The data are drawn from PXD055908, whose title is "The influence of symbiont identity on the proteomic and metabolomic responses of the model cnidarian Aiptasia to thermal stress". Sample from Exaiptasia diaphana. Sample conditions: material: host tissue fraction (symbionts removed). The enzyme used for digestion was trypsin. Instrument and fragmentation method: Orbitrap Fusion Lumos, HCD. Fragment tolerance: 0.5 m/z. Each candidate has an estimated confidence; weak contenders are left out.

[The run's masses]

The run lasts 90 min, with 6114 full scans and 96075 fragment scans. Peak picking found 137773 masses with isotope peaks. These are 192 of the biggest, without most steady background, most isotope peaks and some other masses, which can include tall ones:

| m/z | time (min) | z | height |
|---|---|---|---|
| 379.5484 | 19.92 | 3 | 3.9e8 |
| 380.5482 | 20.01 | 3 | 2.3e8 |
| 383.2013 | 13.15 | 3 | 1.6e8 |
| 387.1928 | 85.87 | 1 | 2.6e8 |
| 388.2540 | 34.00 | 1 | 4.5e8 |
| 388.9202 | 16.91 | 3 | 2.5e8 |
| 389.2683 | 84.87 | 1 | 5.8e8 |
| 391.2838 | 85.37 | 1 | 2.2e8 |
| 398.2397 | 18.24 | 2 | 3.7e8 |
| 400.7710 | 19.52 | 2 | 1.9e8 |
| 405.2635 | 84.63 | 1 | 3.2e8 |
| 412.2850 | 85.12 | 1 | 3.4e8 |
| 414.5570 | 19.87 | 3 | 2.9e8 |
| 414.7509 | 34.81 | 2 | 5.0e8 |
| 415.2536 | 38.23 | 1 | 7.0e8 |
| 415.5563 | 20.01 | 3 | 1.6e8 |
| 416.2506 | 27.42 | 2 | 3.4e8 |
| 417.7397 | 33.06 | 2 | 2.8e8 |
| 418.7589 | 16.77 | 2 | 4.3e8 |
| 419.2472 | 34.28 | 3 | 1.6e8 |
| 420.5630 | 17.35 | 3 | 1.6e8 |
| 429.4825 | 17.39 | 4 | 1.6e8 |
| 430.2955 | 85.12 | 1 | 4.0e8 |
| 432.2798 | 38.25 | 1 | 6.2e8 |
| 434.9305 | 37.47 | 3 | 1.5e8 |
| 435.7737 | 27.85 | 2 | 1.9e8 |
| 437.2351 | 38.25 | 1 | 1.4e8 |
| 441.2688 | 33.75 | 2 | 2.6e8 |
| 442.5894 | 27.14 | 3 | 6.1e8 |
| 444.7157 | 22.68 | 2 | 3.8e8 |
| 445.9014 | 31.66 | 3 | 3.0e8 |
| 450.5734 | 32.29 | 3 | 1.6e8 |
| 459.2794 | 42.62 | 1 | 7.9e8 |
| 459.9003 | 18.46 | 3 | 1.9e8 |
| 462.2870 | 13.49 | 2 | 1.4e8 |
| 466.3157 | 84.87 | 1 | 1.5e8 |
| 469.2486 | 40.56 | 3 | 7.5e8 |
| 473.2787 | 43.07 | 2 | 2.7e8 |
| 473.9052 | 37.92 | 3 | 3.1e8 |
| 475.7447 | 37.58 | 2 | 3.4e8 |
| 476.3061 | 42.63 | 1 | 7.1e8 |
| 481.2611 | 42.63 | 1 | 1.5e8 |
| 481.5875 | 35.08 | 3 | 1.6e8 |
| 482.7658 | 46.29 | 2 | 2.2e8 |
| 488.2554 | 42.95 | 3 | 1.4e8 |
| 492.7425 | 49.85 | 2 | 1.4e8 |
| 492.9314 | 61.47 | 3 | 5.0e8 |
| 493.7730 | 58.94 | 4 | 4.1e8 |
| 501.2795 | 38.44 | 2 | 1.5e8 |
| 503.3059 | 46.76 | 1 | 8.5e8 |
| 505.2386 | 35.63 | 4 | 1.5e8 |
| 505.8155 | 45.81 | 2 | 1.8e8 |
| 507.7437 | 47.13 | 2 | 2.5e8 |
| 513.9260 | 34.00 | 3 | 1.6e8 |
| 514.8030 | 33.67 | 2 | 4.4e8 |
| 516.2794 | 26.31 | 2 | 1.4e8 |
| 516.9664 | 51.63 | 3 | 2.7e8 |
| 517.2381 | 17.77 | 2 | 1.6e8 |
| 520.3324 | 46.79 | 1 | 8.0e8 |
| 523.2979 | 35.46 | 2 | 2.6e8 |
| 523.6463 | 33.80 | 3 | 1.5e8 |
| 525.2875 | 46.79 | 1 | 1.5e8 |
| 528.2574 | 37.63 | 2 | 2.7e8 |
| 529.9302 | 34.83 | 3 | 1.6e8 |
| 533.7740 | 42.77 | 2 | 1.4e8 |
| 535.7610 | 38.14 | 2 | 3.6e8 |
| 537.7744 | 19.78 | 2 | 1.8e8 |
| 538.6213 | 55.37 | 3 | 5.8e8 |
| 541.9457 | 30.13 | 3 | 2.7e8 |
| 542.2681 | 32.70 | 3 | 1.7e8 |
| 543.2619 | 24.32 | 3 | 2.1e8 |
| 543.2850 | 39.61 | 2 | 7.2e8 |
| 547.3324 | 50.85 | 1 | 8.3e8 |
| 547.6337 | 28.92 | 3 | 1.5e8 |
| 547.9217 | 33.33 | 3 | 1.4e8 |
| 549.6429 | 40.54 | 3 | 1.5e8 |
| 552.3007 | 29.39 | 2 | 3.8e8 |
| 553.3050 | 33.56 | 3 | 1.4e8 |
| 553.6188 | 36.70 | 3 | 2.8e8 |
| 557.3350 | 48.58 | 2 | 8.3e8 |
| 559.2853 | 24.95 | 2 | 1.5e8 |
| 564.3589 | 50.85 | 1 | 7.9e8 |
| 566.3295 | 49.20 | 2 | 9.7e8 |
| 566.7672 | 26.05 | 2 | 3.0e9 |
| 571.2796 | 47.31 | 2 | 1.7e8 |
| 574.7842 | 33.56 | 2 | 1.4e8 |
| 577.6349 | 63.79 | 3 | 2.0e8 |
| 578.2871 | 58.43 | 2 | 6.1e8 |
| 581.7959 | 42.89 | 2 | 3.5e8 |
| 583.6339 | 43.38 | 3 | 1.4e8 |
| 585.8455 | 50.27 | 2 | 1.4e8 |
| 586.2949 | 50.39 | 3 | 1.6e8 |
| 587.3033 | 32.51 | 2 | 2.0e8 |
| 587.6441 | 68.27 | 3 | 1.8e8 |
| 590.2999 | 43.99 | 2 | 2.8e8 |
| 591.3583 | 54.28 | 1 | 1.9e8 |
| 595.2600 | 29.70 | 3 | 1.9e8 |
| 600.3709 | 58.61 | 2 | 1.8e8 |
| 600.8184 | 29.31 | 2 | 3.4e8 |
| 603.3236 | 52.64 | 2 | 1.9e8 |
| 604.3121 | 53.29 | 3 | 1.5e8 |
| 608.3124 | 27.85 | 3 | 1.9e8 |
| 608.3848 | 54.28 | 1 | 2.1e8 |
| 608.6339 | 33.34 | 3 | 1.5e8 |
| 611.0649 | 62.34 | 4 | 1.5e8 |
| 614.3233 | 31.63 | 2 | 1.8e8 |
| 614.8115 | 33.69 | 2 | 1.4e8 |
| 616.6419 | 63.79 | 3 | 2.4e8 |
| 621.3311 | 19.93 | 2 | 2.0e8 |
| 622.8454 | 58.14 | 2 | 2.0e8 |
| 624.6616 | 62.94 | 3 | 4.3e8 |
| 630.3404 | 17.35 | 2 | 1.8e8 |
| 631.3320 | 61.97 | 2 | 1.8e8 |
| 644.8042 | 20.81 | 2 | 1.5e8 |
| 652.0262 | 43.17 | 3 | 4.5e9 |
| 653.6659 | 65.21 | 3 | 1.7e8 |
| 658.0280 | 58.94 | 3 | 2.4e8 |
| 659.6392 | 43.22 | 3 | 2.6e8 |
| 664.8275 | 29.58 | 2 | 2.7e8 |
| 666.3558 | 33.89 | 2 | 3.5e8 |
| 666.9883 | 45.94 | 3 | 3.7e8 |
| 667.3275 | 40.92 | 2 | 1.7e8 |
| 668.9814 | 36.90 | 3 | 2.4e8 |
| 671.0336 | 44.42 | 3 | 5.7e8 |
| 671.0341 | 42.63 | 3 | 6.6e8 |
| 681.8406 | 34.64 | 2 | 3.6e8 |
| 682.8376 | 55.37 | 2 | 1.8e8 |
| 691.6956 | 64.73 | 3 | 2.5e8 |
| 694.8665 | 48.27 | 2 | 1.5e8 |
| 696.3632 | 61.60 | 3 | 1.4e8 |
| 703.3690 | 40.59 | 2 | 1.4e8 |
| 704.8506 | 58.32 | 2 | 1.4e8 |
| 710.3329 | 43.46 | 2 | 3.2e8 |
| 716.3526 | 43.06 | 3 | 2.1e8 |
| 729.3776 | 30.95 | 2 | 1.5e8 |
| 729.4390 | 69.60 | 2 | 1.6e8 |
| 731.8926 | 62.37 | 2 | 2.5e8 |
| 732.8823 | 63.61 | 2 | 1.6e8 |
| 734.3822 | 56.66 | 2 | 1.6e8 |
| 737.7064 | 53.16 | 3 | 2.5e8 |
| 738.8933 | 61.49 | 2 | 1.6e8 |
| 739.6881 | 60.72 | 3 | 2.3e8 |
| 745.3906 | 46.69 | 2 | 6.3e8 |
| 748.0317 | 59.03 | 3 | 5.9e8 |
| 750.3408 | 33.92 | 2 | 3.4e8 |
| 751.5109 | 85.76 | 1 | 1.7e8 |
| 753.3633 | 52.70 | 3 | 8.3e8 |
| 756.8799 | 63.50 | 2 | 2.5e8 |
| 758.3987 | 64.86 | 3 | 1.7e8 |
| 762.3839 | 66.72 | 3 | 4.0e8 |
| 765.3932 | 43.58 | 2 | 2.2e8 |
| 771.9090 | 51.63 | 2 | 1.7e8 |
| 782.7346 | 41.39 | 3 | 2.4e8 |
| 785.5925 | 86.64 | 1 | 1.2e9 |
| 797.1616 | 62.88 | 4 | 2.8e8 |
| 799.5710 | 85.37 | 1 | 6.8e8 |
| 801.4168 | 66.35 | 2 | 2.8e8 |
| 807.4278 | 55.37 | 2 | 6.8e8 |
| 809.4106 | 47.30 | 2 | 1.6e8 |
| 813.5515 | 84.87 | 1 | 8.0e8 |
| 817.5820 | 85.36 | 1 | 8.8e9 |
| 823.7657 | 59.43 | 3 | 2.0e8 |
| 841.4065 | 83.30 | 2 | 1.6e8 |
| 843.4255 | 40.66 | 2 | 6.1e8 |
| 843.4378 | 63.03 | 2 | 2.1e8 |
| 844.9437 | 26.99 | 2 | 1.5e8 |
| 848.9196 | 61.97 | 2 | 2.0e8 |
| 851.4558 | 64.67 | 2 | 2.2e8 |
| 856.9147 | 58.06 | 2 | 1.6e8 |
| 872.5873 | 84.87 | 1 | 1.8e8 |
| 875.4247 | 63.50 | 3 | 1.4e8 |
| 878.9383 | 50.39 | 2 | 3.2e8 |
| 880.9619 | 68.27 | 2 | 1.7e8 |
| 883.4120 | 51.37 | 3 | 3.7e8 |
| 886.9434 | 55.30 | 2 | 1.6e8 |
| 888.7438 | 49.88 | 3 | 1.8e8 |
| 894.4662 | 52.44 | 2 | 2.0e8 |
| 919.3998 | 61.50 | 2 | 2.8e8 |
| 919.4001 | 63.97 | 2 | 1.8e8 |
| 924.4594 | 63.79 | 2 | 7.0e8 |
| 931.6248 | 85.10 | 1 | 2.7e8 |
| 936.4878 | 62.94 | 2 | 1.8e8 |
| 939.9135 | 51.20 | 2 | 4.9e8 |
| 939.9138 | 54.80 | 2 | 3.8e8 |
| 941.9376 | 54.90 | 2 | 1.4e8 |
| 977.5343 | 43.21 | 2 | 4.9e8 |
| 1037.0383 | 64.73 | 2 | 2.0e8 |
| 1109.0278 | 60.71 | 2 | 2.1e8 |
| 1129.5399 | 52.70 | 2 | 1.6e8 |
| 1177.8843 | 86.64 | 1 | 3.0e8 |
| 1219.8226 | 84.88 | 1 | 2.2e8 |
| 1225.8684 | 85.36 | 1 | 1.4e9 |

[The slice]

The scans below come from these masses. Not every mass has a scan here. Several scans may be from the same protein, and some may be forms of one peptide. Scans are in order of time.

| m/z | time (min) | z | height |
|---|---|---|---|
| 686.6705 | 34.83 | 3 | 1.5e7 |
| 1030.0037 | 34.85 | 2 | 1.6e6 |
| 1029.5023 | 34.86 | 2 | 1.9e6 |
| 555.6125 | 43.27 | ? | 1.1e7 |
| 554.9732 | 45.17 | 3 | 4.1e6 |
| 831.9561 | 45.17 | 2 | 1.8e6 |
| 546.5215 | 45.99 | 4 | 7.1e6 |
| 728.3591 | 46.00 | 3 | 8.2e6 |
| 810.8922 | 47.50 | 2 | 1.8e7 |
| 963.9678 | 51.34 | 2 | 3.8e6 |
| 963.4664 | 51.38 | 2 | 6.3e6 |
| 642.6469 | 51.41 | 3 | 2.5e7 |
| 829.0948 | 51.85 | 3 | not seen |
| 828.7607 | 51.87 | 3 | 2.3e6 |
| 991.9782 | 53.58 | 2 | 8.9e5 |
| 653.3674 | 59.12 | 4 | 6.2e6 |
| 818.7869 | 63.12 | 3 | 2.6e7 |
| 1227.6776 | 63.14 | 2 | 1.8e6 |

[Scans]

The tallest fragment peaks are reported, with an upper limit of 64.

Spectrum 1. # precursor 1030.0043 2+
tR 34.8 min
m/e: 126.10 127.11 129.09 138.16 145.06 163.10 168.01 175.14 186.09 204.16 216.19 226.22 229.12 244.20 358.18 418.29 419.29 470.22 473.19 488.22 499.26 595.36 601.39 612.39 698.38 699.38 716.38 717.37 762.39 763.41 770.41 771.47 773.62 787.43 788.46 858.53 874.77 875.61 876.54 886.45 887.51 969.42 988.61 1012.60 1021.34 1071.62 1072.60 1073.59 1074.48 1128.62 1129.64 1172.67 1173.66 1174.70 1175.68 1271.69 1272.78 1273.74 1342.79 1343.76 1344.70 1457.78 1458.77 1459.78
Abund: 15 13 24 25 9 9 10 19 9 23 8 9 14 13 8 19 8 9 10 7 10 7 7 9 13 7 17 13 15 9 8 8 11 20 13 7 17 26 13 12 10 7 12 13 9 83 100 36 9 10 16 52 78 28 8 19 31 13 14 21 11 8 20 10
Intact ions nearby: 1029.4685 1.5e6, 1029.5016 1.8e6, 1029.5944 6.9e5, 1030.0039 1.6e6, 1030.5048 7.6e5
Shortlist: {"LDEDKDAVTPVITNEAGDR isolated at M+1": 0.99}
From: Protein disulfide-isomerase (A0A913YKW8)
Fragment assignments:
- 175.14: y1
- 418.29: y4
- 762.39: y7
- 875.61: y8
- 488.22: y9 2+
- 1071.62: y10
- 1172.67: y11
- 1271.69: y12
- 1342.79: y13
- 1457.78: y14
- 229.12: b2
- 358.18: b3
- 473.19: b4
- 601.39: b5
- 716.38: b6
- 787.43: b7
- 886.45: b8
- 698.38: b6-H2O
- 770.41: b7-NH3
- 969.42: b9-H2O
- 763.41: y7 isotope
- 788.46: b7 isotope
- 876.54: y8 isotope

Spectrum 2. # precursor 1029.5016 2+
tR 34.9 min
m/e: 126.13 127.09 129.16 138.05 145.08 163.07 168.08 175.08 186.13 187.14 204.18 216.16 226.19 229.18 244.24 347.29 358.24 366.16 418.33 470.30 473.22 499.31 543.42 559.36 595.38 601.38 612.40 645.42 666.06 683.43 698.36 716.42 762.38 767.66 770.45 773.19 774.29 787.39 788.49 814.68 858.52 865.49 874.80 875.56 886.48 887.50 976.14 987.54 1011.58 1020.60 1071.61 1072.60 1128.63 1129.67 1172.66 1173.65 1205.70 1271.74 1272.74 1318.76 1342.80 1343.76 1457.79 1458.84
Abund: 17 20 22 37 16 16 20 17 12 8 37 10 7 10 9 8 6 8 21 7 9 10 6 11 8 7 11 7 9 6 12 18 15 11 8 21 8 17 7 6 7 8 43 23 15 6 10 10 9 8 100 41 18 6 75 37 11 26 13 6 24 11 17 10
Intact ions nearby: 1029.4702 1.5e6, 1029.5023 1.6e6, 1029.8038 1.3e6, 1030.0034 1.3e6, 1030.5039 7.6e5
Shortlist: {"LDEDKDAVTPVITNEAGDR": 0.99}
From: Protein disulfide-isomerase (A0A913YKW8)
Fragment assignments:
- 175.08: y1
- 347.29: y3
- 418.33: y4
- 762.38: y7
- 1071.61: y10
- 1172.66: y11
- 1271.74: y12
- 1342.80: y13
- 1457.79: y14
- 229.18: b2
- 358.24: b3
- 473.22: b4
- 601.38: b5
- 716.42: b6
- 787.39: b7
- 886.48: b8
- 987.54: b9
- 698.36: b6-H2O
- 770.45: b7-NH3
- 1020.60: p-H2O 2+
- 788.49: b7 isotope
- 887.50: b8 isotope
- 1072.60: y10 isotope
- 1173.65: y11 isotope
- 1272.74: y12 isotope
- 1343.76: y13 isotope
- 1458.84: y14 isotope

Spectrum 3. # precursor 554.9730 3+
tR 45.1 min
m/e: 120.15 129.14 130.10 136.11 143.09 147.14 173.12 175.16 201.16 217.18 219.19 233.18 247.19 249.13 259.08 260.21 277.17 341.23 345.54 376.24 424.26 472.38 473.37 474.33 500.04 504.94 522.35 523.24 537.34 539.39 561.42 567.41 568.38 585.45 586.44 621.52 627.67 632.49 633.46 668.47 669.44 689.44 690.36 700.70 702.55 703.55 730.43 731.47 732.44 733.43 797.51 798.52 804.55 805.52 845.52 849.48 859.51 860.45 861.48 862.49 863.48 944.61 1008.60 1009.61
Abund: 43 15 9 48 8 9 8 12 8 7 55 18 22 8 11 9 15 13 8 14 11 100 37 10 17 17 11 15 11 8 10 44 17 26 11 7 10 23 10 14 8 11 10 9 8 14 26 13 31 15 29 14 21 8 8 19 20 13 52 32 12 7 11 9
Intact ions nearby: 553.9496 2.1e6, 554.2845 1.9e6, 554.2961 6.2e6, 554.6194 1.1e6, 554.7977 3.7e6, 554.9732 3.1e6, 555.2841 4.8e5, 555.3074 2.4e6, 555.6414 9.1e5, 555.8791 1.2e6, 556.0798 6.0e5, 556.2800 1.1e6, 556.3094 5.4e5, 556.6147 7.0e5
Shortlist: {"RLAPEYETAATSLLK": 0.99}
From: Protein disulfide-isomerase (A0A913YKW8)
Fragment assignments:
- 147.14: y1
- 561.42: y5
- 632.49: y6
- 703.55: y7
- 804.55: y8
- 341.23: b3
- 567.41: b5
- 730.43: b6
- 859.51: b7
- 539.39: a5
- 129.14: a1 or y1-H2O
- 136.11: immonium Y
- 568.38: b5 isotope
- 633.46: y6 isotope
- 731.47: b6 isotope
- 805.52: y8 isotope
- 860.45: b7 isotope

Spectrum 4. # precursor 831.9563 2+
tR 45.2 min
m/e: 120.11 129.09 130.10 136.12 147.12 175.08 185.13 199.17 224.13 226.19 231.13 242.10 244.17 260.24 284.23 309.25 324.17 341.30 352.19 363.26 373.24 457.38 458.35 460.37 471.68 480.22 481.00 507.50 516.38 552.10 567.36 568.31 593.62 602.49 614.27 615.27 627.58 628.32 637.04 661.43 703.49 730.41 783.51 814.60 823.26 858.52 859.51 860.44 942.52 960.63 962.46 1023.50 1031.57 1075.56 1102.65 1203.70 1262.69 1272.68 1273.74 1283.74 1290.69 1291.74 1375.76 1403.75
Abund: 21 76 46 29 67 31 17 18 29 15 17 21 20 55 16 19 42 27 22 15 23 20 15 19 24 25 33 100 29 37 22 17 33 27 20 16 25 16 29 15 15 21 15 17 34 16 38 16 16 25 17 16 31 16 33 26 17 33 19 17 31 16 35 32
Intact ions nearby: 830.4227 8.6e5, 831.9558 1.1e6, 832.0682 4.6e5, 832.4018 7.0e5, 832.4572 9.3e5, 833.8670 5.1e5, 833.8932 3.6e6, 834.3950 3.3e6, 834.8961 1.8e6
Same neutral mass as scan 3, at another charge and at about the same time. The peaks in common include scan 3's b3, b5, b6, b7, y1 and y7.
Shortlist: {"RLAPEYETAATSLLK": 0.99}
From: Protein disulfide-isomerase (A0A913YKW8)
Fragment assignments:
- 147.12: y1
- 260.24: y2
- 373.24: y3
- 460.37: y4
- 703.49: y7
- 352.19: y7 2+
- 341.30: b3
- 567.36: b5
- 730.41: b6
- 859.51: b7
- 960.63: b8
- 481.00: b8 2+
- 1031.57: b9
- 516.38: b9 2+
- 1102.65: b10
- 552.10: b10 2+
- 1203.70: b11
- 602.49: b11 2+
- 1290.69: b12
- 1403.75: b13
- 324.17: b3-NH3
- 942.52: b8-H2O
- 1272.68: b12-H2O
- 129.09: a1
- 1262.69: a12
- 823.26: p-H2O 2+
- 136.12: immonium Y
- 860.44: b7 isotope
- 1273.74: b12-H2O isotope
- 1291.74: b12 isotope

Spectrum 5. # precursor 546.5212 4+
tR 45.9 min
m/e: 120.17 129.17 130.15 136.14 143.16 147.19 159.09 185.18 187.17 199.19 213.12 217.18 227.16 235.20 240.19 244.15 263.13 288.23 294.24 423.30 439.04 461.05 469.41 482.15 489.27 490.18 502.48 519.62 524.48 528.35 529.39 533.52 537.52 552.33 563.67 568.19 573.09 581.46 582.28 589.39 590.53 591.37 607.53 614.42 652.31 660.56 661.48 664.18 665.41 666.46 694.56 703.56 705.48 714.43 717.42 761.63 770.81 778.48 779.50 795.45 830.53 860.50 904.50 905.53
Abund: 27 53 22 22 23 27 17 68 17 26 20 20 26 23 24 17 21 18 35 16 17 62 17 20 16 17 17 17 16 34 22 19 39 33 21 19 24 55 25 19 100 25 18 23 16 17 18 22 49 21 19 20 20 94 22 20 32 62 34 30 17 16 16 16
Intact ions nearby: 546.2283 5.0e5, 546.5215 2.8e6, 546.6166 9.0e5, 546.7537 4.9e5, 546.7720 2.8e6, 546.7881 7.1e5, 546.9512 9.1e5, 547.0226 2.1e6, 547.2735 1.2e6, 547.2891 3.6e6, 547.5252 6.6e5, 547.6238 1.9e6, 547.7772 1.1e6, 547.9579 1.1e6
Shortlist: {"EKYTFAHTSNPELLEEFK": 0.95}
From: Protein disulfide-isomerase (A0A913YKW8)
Fragment assignments:
- 147.19: y1
- 294.24: y2
- 423.30: y3
- 552.33: y4
- 665.41: y5
- 778.48: y6
- 533.52: b9 2+
- 590.53: b10 2+
- 703.56: b12 2+
- 129.17: y1-H2O
- 240.19: b2-H2O
- 652.31: b5-NH3
- 524.48: b9-H2O 2+
- 581.46: b10-H2O 2+
- 694.56: b12-H2O 2+
- 120.17: immonium F
- 136.14: immonium Y
- 666.46: y5 isotope
- 779.50: y6 isotope

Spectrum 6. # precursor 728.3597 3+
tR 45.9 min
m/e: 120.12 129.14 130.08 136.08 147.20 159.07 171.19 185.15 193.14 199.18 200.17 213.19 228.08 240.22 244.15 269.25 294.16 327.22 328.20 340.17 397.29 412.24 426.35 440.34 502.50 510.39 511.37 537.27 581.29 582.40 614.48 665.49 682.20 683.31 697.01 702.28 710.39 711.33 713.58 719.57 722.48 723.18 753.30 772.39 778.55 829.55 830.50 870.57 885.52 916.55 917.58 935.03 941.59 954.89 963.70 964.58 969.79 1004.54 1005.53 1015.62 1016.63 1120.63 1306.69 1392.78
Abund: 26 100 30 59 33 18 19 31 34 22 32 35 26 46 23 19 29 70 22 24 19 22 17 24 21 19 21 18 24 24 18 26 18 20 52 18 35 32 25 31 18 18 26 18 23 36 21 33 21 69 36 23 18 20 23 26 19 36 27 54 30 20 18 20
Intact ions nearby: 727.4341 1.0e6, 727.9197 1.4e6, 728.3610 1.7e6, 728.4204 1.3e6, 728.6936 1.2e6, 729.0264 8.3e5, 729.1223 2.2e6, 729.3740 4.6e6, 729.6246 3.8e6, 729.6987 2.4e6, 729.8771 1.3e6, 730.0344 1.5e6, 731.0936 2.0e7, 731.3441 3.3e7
Same neutral mass as scan 5, in a different charge state and at about the same time. The peaks in common include that scan's y1, y2, y5 and y6.
Shortlist: {"EKYTFAHTSNPELLEEFK": 0.90}
From: Protein disulfide-isomerase (A0A913YKW8)
Fragment assignments:
- 147.20: y1
- 294.16: y2
- 665.49: y5
- 778.55: y6
- 1004.54: y8
- 1306.69: y11
- 963.70: y16 2+
- 426.35: b11 3+
- 129.14: y1-H2O
- 713.58: y12-H2O 2+
- 240.22: b2-H2O
- 581.29: b10-H2O 2+
- 120.12: immonium F
- 136.08: immonium Y
- 1005.53: y8 isotope

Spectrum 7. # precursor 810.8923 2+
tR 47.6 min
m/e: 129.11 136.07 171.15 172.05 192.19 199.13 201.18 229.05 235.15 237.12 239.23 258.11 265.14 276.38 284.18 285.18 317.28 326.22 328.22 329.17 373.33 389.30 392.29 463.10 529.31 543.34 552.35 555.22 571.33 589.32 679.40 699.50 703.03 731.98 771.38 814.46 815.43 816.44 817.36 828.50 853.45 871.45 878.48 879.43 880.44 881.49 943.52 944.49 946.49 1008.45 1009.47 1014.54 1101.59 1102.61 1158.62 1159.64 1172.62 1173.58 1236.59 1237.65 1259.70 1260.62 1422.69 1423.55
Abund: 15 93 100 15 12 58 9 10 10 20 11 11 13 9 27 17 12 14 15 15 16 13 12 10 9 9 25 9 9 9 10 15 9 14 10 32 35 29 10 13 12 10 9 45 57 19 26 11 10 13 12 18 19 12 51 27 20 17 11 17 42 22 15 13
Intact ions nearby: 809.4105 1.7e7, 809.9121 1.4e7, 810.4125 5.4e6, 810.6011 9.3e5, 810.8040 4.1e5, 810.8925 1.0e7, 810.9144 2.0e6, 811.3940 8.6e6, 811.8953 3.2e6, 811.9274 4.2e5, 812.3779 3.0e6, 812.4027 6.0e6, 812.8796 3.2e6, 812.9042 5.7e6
Shortlist: {"VVYTGSADEFYIEK": 0.99}
From: Protein disulfide-isomerase (A0A913YKW8)
Fragment assignments:
- 389.30: y3
- 552.35: y4
- 699.50: y5
- 828.50: y6
- 943.52: y7
- 1014.54: y8
- 1101.59: y9
- 1158.62: y10
- 1259.70: y11
- 1422.69: y12
- 199.13: b2
- 129.11: y1-H2O
- 589.32: b6-H2O
- 171.15: a2
- 136.07: immonium Y
- 944.49: y7 isotope
- 1102.61: y9 isotope
- 1159.64: y10 isotope
- 1260.62: y11 isotope
- 1423.55: y12 isotope

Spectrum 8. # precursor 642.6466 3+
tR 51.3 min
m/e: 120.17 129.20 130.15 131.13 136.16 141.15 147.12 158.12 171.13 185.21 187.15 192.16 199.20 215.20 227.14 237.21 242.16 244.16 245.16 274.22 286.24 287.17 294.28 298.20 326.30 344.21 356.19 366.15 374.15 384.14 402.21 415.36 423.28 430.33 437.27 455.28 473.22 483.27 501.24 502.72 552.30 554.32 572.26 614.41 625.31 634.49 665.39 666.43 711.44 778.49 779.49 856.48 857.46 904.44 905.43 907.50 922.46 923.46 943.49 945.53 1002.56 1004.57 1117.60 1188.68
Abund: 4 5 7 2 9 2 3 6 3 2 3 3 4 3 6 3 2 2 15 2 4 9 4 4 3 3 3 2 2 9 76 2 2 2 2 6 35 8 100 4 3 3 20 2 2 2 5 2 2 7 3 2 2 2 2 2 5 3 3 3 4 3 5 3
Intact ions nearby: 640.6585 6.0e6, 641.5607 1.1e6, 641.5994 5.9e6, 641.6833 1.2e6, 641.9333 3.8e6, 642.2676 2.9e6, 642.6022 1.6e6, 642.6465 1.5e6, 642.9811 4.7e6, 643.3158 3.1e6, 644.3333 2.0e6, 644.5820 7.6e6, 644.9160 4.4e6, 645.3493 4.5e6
Against scan 5, this peptide measures about 257.14 Da lighter. Recurring here: that scan's y1, y2, y3, y4, y5 and y6.
Shortlist: {"YTFAHTSNPELLEEFK": 0.99}
From: Protein disulfide-isomerase (A0A913YKW8)
Fragment assignments:
- 147.12: y1
- 294.28: y2
- 423.28: y3
- 552.30: y4
- 665.39: y5
- 778.49: y6
- 907.50: y7
- 1004.57: y8
- 502.72: y8 2+
- 483.27: b4
- 922.46: b8
- 130.15: y1-NH3
- 904.44: b8-H2O
- 905.43: b8-NH3
- 501.24: b9-H2O 2+
- 237.21: a2
- 384.14: a3
- 455.28: a4
- 120.17: immonium F
- 136.16: immonium Y
- 666.43: y5 isotope
- 779.49: y6 isotope
- 923.46: b8 isotope

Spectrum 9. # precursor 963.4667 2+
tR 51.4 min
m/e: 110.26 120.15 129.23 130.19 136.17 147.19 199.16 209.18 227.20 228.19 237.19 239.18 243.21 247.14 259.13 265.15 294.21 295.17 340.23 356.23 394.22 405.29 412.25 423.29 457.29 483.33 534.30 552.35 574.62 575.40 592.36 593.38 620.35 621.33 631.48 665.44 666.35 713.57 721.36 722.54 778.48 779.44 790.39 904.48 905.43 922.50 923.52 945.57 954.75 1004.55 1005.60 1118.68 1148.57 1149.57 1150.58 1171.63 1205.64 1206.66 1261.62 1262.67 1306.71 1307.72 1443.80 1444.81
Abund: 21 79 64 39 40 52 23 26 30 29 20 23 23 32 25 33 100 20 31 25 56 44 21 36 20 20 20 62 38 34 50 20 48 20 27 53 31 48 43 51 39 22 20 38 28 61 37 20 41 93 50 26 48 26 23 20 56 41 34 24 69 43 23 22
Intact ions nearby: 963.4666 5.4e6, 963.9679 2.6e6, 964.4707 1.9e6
Same neutral mass as scan 8, in a different charge state and at about the same time. The peaks in common include that scan's b8, y1, y2, y3, y4, y5, y6 and y8.
Shortlist: {"YTFAHTSNPELLEEFK": 0.99}
From: Protein disulfide-isomerase (A0A913YKW8)
Fragment assignments:
- 147.19: y1
- 294.21: y2
- 423.29: y3
- 552.35: y4
- 665.44: y5
- 778.48: y6
- 1004.55: y8
- 1118.68: y9
- 1205.64: y10
- 1306.71: y11
- 1443.80: y12
- 722.54: y12 2+
- 265.15: b2
- 412.25: b3
- 483.33: b4
- 620.35: b5
- 721.36: b6
- 922.50: b8
- 1148.57: b10
- 1261.62: b11
- 631.48: b11 2+
- 129.23: y1-H2O
- 534.30: y4-H2O
- 247.14: b2-H2O
- 394.22: b3-H2O
- 790.39: b7-H2O
- 904.48: b8-H2O
- 237.19: a2
- 592.36: a5
- 954.75: p-H2O 2+
- 110.26: immonium H
- 120.15: immonium F
- 621.33: b5 isotope
- 779.44: y6 isotope
- 923.52: b8 isotope
- 1005.60: y8 isotope
- 1149.57: b10 isotope
- 1206.66: y10 isotope
- 1262.67: b11 isotope
- 1307.72: y11 isotope
- 1444.81: y12 isotope

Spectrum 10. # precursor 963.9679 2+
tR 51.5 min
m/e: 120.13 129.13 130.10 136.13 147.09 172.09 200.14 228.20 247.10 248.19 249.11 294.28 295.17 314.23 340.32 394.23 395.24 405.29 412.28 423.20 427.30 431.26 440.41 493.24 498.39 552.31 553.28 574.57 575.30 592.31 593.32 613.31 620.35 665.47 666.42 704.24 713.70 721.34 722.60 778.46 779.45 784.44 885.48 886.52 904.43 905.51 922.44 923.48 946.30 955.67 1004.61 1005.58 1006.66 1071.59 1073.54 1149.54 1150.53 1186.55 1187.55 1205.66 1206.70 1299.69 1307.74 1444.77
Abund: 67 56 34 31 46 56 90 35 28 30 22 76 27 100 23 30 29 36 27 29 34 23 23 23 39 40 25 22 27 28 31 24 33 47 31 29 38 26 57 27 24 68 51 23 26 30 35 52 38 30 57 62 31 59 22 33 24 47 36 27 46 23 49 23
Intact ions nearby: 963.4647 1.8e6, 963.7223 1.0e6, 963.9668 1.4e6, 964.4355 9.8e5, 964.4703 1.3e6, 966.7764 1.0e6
Shortlist: {"YTFAHTSNPELLEEFK isolated at M+1": 0.85, "YTFAHTSN[Deamidated]PELLEEFK": 0.10}
From: Protein disulfide-isomerase (A0A913YKW8)
Fragment assignments (first sequence):
- 147.09: y1
- 294.28: y2
- 423.20: y3
- 552.31: y4
- 665.47: y5
- 778.46: y6
- 1004.61: y8
- 1205.66: y10
- 722.60: y12 2+
- 412.28: b3
- 620.35: b5
- 721.34: b6
- 922.44: b8
- 129.13: y1-H2O
- 247.10: b2-H2O
- 248.19: b2-NH3
- 394.23: b3-H2O
- 904.43: b8-H2O
- 905.51: b8-NH3
- 592.31: a5
- 120.13: immonium F

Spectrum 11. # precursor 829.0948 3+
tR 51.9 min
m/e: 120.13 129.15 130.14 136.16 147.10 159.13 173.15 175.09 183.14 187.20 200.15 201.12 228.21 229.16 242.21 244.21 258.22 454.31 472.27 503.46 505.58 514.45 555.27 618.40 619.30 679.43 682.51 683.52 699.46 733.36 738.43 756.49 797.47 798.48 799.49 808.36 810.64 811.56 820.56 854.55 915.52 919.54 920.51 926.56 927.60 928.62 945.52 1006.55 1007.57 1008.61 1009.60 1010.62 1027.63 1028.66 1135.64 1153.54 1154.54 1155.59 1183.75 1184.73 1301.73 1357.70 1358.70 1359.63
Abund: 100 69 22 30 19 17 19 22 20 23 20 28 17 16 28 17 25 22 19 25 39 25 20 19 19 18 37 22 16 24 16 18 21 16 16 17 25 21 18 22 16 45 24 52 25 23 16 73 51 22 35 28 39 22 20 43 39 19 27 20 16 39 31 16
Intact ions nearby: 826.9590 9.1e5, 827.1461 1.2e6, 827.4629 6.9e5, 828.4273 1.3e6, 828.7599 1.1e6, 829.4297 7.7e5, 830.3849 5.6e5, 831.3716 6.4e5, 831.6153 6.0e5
Shortlist: {"KVINAETAVTVGFFSGEDDDLKK isolated at M+2": 0.99}
From: Protein disulfide-isomerase (A0A913YKW8)
Fragment assignments:
- 147.10: y1
- 503.46: y4
- 618.40: y5
- 733.36: y6
- 919.54: y8
- 1006.55: y9
- 1153.54: y10
- 1357.70: y12
- 679.43: y12 2+
- 228.21: b2
- 756.49: b7
- 926.56: b9
- 1027.63: b10
- 514.45: b10 2+
- 1183.75: b12
- 129.15: y1-H2O
- 258.22: y2-NH3
- 1135.64: y10-H2O
- 738.43: b7-H2O
- 1009.60: b10-H2O
- 200.15: a2
- 120.13: immonium F
- 920.51: y8 isotope
- 927.60: b9 isotope
- 1007.57: y9 isotope
- 1028.66: b10 isotope
- 1154.54: y10 isotope
- 1184.73: b12 isotope
- 1358.70: y12 isotope

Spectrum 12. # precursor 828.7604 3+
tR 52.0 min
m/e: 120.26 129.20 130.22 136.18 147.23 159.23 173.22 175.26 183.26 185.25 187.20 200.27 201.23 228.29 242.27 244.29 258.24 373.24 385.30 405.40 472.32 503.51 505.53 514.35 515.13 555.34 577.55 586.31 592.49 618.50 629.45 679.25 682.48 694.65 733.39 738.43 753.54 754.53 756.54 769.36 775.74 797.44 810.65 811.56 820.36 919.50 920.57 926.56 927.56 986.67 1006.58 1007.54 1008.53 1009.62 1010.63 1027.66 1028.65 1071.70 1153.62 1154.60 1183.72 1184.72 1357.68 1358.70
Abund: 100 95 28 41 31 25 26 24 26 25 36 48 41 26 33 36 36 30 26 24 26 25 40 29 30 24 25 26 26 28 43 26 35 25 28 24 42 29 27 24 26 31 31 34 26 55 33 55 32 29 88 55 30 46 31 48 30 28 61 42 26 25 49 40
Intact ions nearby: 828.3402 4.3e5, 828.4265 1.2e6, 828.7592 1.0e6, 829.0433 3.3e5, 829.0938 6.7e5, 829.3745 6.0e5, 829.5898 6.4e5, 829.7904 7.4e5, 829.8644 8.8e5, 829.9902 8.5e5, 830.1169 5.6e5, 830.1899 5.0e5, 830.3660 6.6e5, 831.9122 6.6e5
Shortlist: {"KVINAETAVTVGFFSGEDDDLKK isolated at M+1": 0.99}
From: Protein disulfide-isomerase (A0A913YKW8)
Fragment assignments:
- 147.23: y1
- 503.51: y4
- 618.50: y5
- 733.39: y6
- 919.50: y8
- 1006.58: y9
- 1153.62: y10
- 577.55: y10 2+
- 1357.68: y12
- 679.25: y12 2+
- 756.54: b7
- 926.56: b9
- 1027.66: b10
- 1183.72: b12
- 592.49: b12 2+
- 811.56: b16 2+
- 129.20: y1-H2O
- 738.43: b7-H2O
- 1009.62: b10-H2O
- 200.27: a2
- 228.29: b2 or b4 2+
- 120.26: immonium F
- 920.57: y8 isotope
- 927.56: b9 isotope
- 1007.54: y9 isotope
- 1010.63: b10-H2O isotope
- 1028.65: b10 isotope
- 1154.60: y10 isotope
- 1358.70: y12 isotope

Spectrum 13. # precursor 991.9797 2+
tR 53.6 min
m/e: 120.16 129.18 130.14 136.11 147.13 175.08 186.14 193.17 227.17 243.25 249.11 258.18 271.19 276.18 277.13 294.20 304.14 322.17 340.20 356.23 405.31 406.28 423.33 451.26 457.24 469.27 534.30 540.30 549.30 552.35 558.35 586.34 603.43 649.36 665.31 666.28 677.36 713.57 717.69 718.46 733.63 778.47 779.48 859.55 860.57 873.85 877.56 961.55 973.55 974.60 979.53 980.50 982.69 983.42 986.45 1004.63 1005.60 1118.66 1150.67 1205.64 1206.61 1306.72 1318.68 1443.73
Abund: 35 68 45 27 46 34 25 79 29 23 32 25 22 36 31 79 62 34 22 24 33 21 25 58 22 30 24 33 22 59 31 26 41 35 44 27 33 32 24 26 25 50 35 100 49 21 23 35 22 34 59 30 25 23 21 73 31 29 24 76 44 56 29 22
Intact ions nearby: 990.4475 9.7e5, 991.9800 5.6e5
Relative to scan 9, the neutral mass is about 57.03 Da heavier. The peaks in common include scan 9's y4, y5, y6, y8, y9, y10, y11 and y12. Shifted by that mass: that scan's b2 to 322.17, b3 to 469.27, b4 to 540.30, b5 to 677.36, b8 to 979.53.
Shortlist: {"[Carbamidomethyl]-YTFAHTSNPELLEEFK": 0.75}
From: Protein disulfide-isomerase (A0A913YKW8), if the peptide is right
Fragment assignments:
- 147.13: y1
- 423.33: y3
- 552.35: y4
- 665.31: y5
- 778.47: y6
- 1004.63: y8
- 1118.66: y9
- 1205.64: y10
- 1306.72: y11
- 1443.73: y12
- 322.17: b2
- 469.27: b3
- 540.30: b4
- 677.36: b5
- 979.53: b8
- 1318.68: b11
- 129.18: y1-H2O
- 276.18: y2-H2O
- 534.30: y4-H2O
- 304.14: b2-H2O
- 451.26: b3-H2O
- 193.17: a1
- 649.36: a5
- 294.20: y2 or a2
- 603.43: y10 2+ or b10 2+
- 120.16: immonium F
- 136.11: immonium Y
- 980.50: b8 isotope
- 1005.60: y8 isotope
- 1206.61: y10 isotope

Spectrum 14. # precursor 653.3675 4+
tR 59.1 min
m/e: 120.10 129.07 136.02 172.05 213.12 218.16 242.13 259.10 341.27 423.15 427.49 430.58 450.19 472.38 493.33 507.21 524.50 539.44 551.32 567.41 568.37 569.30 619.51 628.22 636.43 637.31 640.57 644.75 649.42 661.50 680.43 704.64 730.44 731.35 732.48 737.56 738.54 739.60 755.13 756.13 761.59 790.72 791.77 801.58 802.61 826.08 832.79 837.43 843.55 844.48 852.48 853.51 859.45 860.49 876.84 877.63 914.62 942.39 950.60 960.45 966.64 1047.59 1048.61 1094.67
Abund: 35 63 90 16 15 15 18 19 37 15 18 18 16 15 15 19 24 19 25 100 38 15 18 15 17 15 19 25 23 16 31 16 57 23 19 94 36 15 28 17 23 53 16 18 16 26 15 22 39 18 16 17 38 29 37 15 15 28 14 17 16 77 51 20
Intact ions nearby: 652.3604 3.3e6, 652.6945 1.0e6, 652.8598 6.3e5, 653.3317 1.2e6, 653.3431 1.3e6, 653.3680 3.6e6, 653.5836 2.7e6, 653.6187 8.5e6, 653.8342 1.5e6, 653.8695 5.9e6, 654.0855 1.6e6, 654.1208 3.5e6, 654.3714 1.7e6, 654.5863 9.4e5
Relative to scan 4, this peptide measures about 947.54 Da heavier. The peaks in common include that scan's b3, b5, b6, b7 and b8. Moved by the same mass, divided by the ion's charge: that scan's y1 to 1094.67 (y10 here), y7 2+ to 826.08 (y16 2+ here).
Shortlist: {"RLAPEYETAATSLLKNDPPVLLAK": 0.99}
From: Protein disulfide-isomerase (A0A913YKW8)
Fragment assignments:
- 218.16: y2
- 640.57: y6
- 737.56: y7
- 852.48: y8
- 966.64: y9
- 1094.67: y10
- 704.64: y13 2+
- 755.13: y14 2+
- 790.72: y15 2+
- 826.08: y16 2+
- 876.84: y17 2+
- 341.27: b3
- 567.41: b5
- 730.44: b6
- 859.45: b7
- 960.45: b8
- 129.07: a1 or y1-H2O
- 136.02: immonium Y
- 568.37: b5 isotope
- 731.35: b6 isotope
- 738.54: y7 isotope

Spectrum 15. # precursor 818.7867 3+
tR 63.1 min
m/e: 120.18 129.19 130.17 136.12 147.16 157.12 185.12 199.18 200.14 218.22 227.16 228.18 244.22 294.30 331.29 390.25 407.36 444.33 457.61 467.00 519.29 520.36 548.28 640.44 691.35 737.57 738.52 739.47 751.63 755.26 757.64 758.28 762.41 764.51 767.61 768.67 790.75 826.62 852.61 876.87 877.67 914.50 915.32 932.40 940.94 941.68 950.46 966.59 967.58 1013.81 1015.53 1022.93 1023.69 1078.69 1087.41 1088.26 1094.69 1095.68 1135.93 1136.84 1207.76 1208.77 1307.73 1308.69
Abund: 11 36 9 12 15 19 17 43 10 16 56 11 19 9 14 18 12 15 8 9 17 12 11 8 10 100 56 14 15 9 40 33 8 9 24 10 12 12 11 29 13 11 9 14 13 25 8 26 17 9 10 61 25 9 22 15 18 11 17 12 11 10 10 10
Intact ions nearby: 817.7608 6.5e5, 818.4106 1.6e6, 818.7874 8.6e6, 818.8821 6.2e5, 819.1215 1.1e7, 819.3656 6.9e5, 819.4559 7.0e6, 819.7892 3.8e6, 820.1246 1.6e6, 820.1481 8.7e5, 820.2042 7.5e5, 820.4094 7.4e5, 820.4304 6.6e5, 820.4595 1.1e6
Relative to scan 14, this peptide measures about 156.10 Da lighter. Recurring here: that scan's y6, y7, y8, y9, y10, y14 2+, y15 2+ and y17 2+. Shifted by that mass: scan 14's b3 to 185.12 (b2 here).
Shortlist: {"LAPEYETAATSLLKNDPPVLLAK": 0.99}
From: Protein disulfide-isomerase (A0A913YKW8)
Fragment assignments:
- 147.16: y1
- 218.22: y2
- 331.29: y3
- 444.33: y4
- 640.44: y6
- 737.57: y7
- 852.61: y8
- 966.59: y9
- 1094.69: y10
- 1207.76: y11
- 755.26: y14 2+
- 790.75: y15 2+
- 876.87: y17 2+
- 940.94: y18 2+
- 1022.93: y19 2+
- 1087.41: y20 2+
- 1135.93: y21 2+
- 757.64: y21 3+
- 185.12: b2
- 129.19: y1-H2O
- 157.12: a2
- 136.12: immonium Y
- 738.52: y7 isotope
- 967.58: y9 isotope
- 1095.68: y10 isotope
- 1208.77: y11 isotope

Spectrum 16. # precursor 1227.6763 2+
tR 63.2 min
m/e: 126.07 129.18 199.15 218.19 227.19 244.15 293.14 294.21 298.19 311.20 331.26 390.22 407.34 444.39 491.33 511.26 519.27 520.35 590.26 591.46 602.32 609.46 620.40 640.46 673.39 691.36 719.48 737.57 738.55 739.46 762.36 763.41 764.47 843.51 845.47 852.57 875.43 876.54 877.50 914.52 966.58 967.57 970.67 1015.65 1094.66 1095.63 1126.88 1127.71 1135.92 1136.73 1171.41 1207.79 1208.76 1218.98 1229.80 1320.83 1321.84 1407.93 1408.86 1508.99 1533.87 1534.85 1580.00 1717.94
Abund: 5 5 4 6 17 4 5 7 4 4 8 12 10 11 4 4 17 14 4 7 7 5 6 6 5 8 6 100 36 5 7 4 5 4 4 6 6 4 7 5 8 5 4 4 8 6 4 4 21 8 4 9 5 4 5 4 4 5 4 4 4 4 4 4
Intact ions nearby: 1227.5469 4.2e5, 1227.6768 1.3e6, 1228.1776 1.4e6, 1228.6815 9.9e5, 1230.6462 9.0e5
The same neutral mass as scan 15, at another charge and at about the same time. Recurring here: that scan's y4, y6, y7, y8, y9, y10, y11 and y21 2+.
Shortlist: {"LAPEYETAATSLLKNDPPVLLAK": 0.99}
From: Protein disulfide-isomerase (A0A913YKW8)
Fragment assignments:
- 218.19: y2
- 331.26: y3
- 444.39: y4
- 640.46: y6
- 737.57: y7
- 852.57: y8
- 966.58: y9
- 1094.66: y10
- 1207.79: y11
- 1320.83: y12
- 1407.93: y13
- 1508.99: y14
- 1580.00: y15
- 1135.92: y21 2+
- 1171.41: y22 2+
- 875.43: b8
- 1717.94: b16
- 129.18: y1-H2O
- 719.48: y7-H2O
- 738.55: y7 isotope
- 967.57: y9 isotope
- 1095.63: y10 isotope
- 1208.76: y11 isotope
- 1321.84: y12 isotope
- 1408.86: y13 isotope

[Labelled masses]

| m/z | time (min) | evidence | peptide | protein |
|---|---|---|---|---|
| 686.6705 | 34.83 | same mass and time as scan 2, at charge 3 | LDEDKDAVTPVITNEAGDR | Protein disulfide-isomerase (A0A913YKW8) |
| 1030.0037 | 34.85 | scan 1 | LDEDKDAVTPVITNEAGDR isolated at M+1 | Protein disulfide-isomerase (A0A913YKW8) |
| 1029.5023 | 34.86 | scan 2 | LDEDKDAVTPVITNEAGDR | Protein disulfide-isomerase (A0A913YKW8) |
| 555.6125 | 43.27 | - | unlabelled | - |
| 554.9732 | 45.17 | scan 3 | RLAPEYETAATSLLK | Protein disulfide-isomerase (A0A913YKW8) |
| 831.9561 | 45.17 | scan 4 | RLAPEYETAATSLLK | Protein disulfide-isomerase (A0A913YKW8) |
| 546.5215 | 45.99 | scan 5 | EKYTFAHTSNPELLEEFK | Protein disulfide-isomerase (A0A913YKW8) |
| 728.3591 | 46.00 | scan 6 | EKYTFAHTSNPELLEEFK | Protein disulfide-isomerase (A0A913YKW8) |
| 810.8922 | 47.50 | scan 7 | VVYTGSADEFYIEK | Protein disulfide-isomerase (A0A913YKW8) |
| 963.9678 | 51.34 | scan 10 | YTFAHTSNPELLEEFK isolated at M+1 | Protein disulfide-isomerase (A0A913YKW8) |
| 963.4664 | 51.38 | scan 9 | YTFAHTSNPELLEEFK | Protein disulfide-isomerase (A0A913YKW8) |
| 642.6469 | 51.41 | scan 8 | YTFAHTSNPELLEEFK | Protein disulfide-isomerase (A0A913YKW8) |
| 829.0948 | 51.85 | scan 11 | KVINAETAVTVGFFSGEDDDLKK isolated at M+2 | Protein disulfide-isomerase (A0A913YKW8) |
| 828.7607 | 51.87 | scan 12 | KVINAETAVTVGFFSGEDDDLKK isolated at M+1 | Protein disulfide-isomerase (A0A913YKW8) |
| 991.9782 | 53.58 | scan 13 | [Carbamidomethyl]-YTFAHTSNPELLEEFK (uncertain) | Protein disulfide-isomerase (A0A913YKW8), if the peptide is right |
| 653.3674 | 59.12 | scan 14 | RLAPEYETAATSLLKNDPPVLLAK | Protein disulfide-isomerase (A0A913YKW8) |
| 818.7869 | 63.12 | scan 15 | LAPEYETAATSLLKNDPPVLLAK | Protein disulfide-isomerase (A0A913YKW8) |
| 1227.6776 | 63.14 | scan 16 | LAPEYETAATSLLKNDPPVLLAK | Protein disulfide-isomerase (A0A913YKW8) |

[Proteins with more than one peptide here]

- Scans 1, 2, 3, 4, 5, 6, 7, 8, 9, 10, 11, 12, 14, 15 and 16: 8 peptides of Protein disulfide-isomerase (A0A913YKW8). These scans cover residues 890-913, 980-1002, 1013-1030, 1052-1065 and 1146-1164 of its 1328 residues. Scan 13 may belong here too.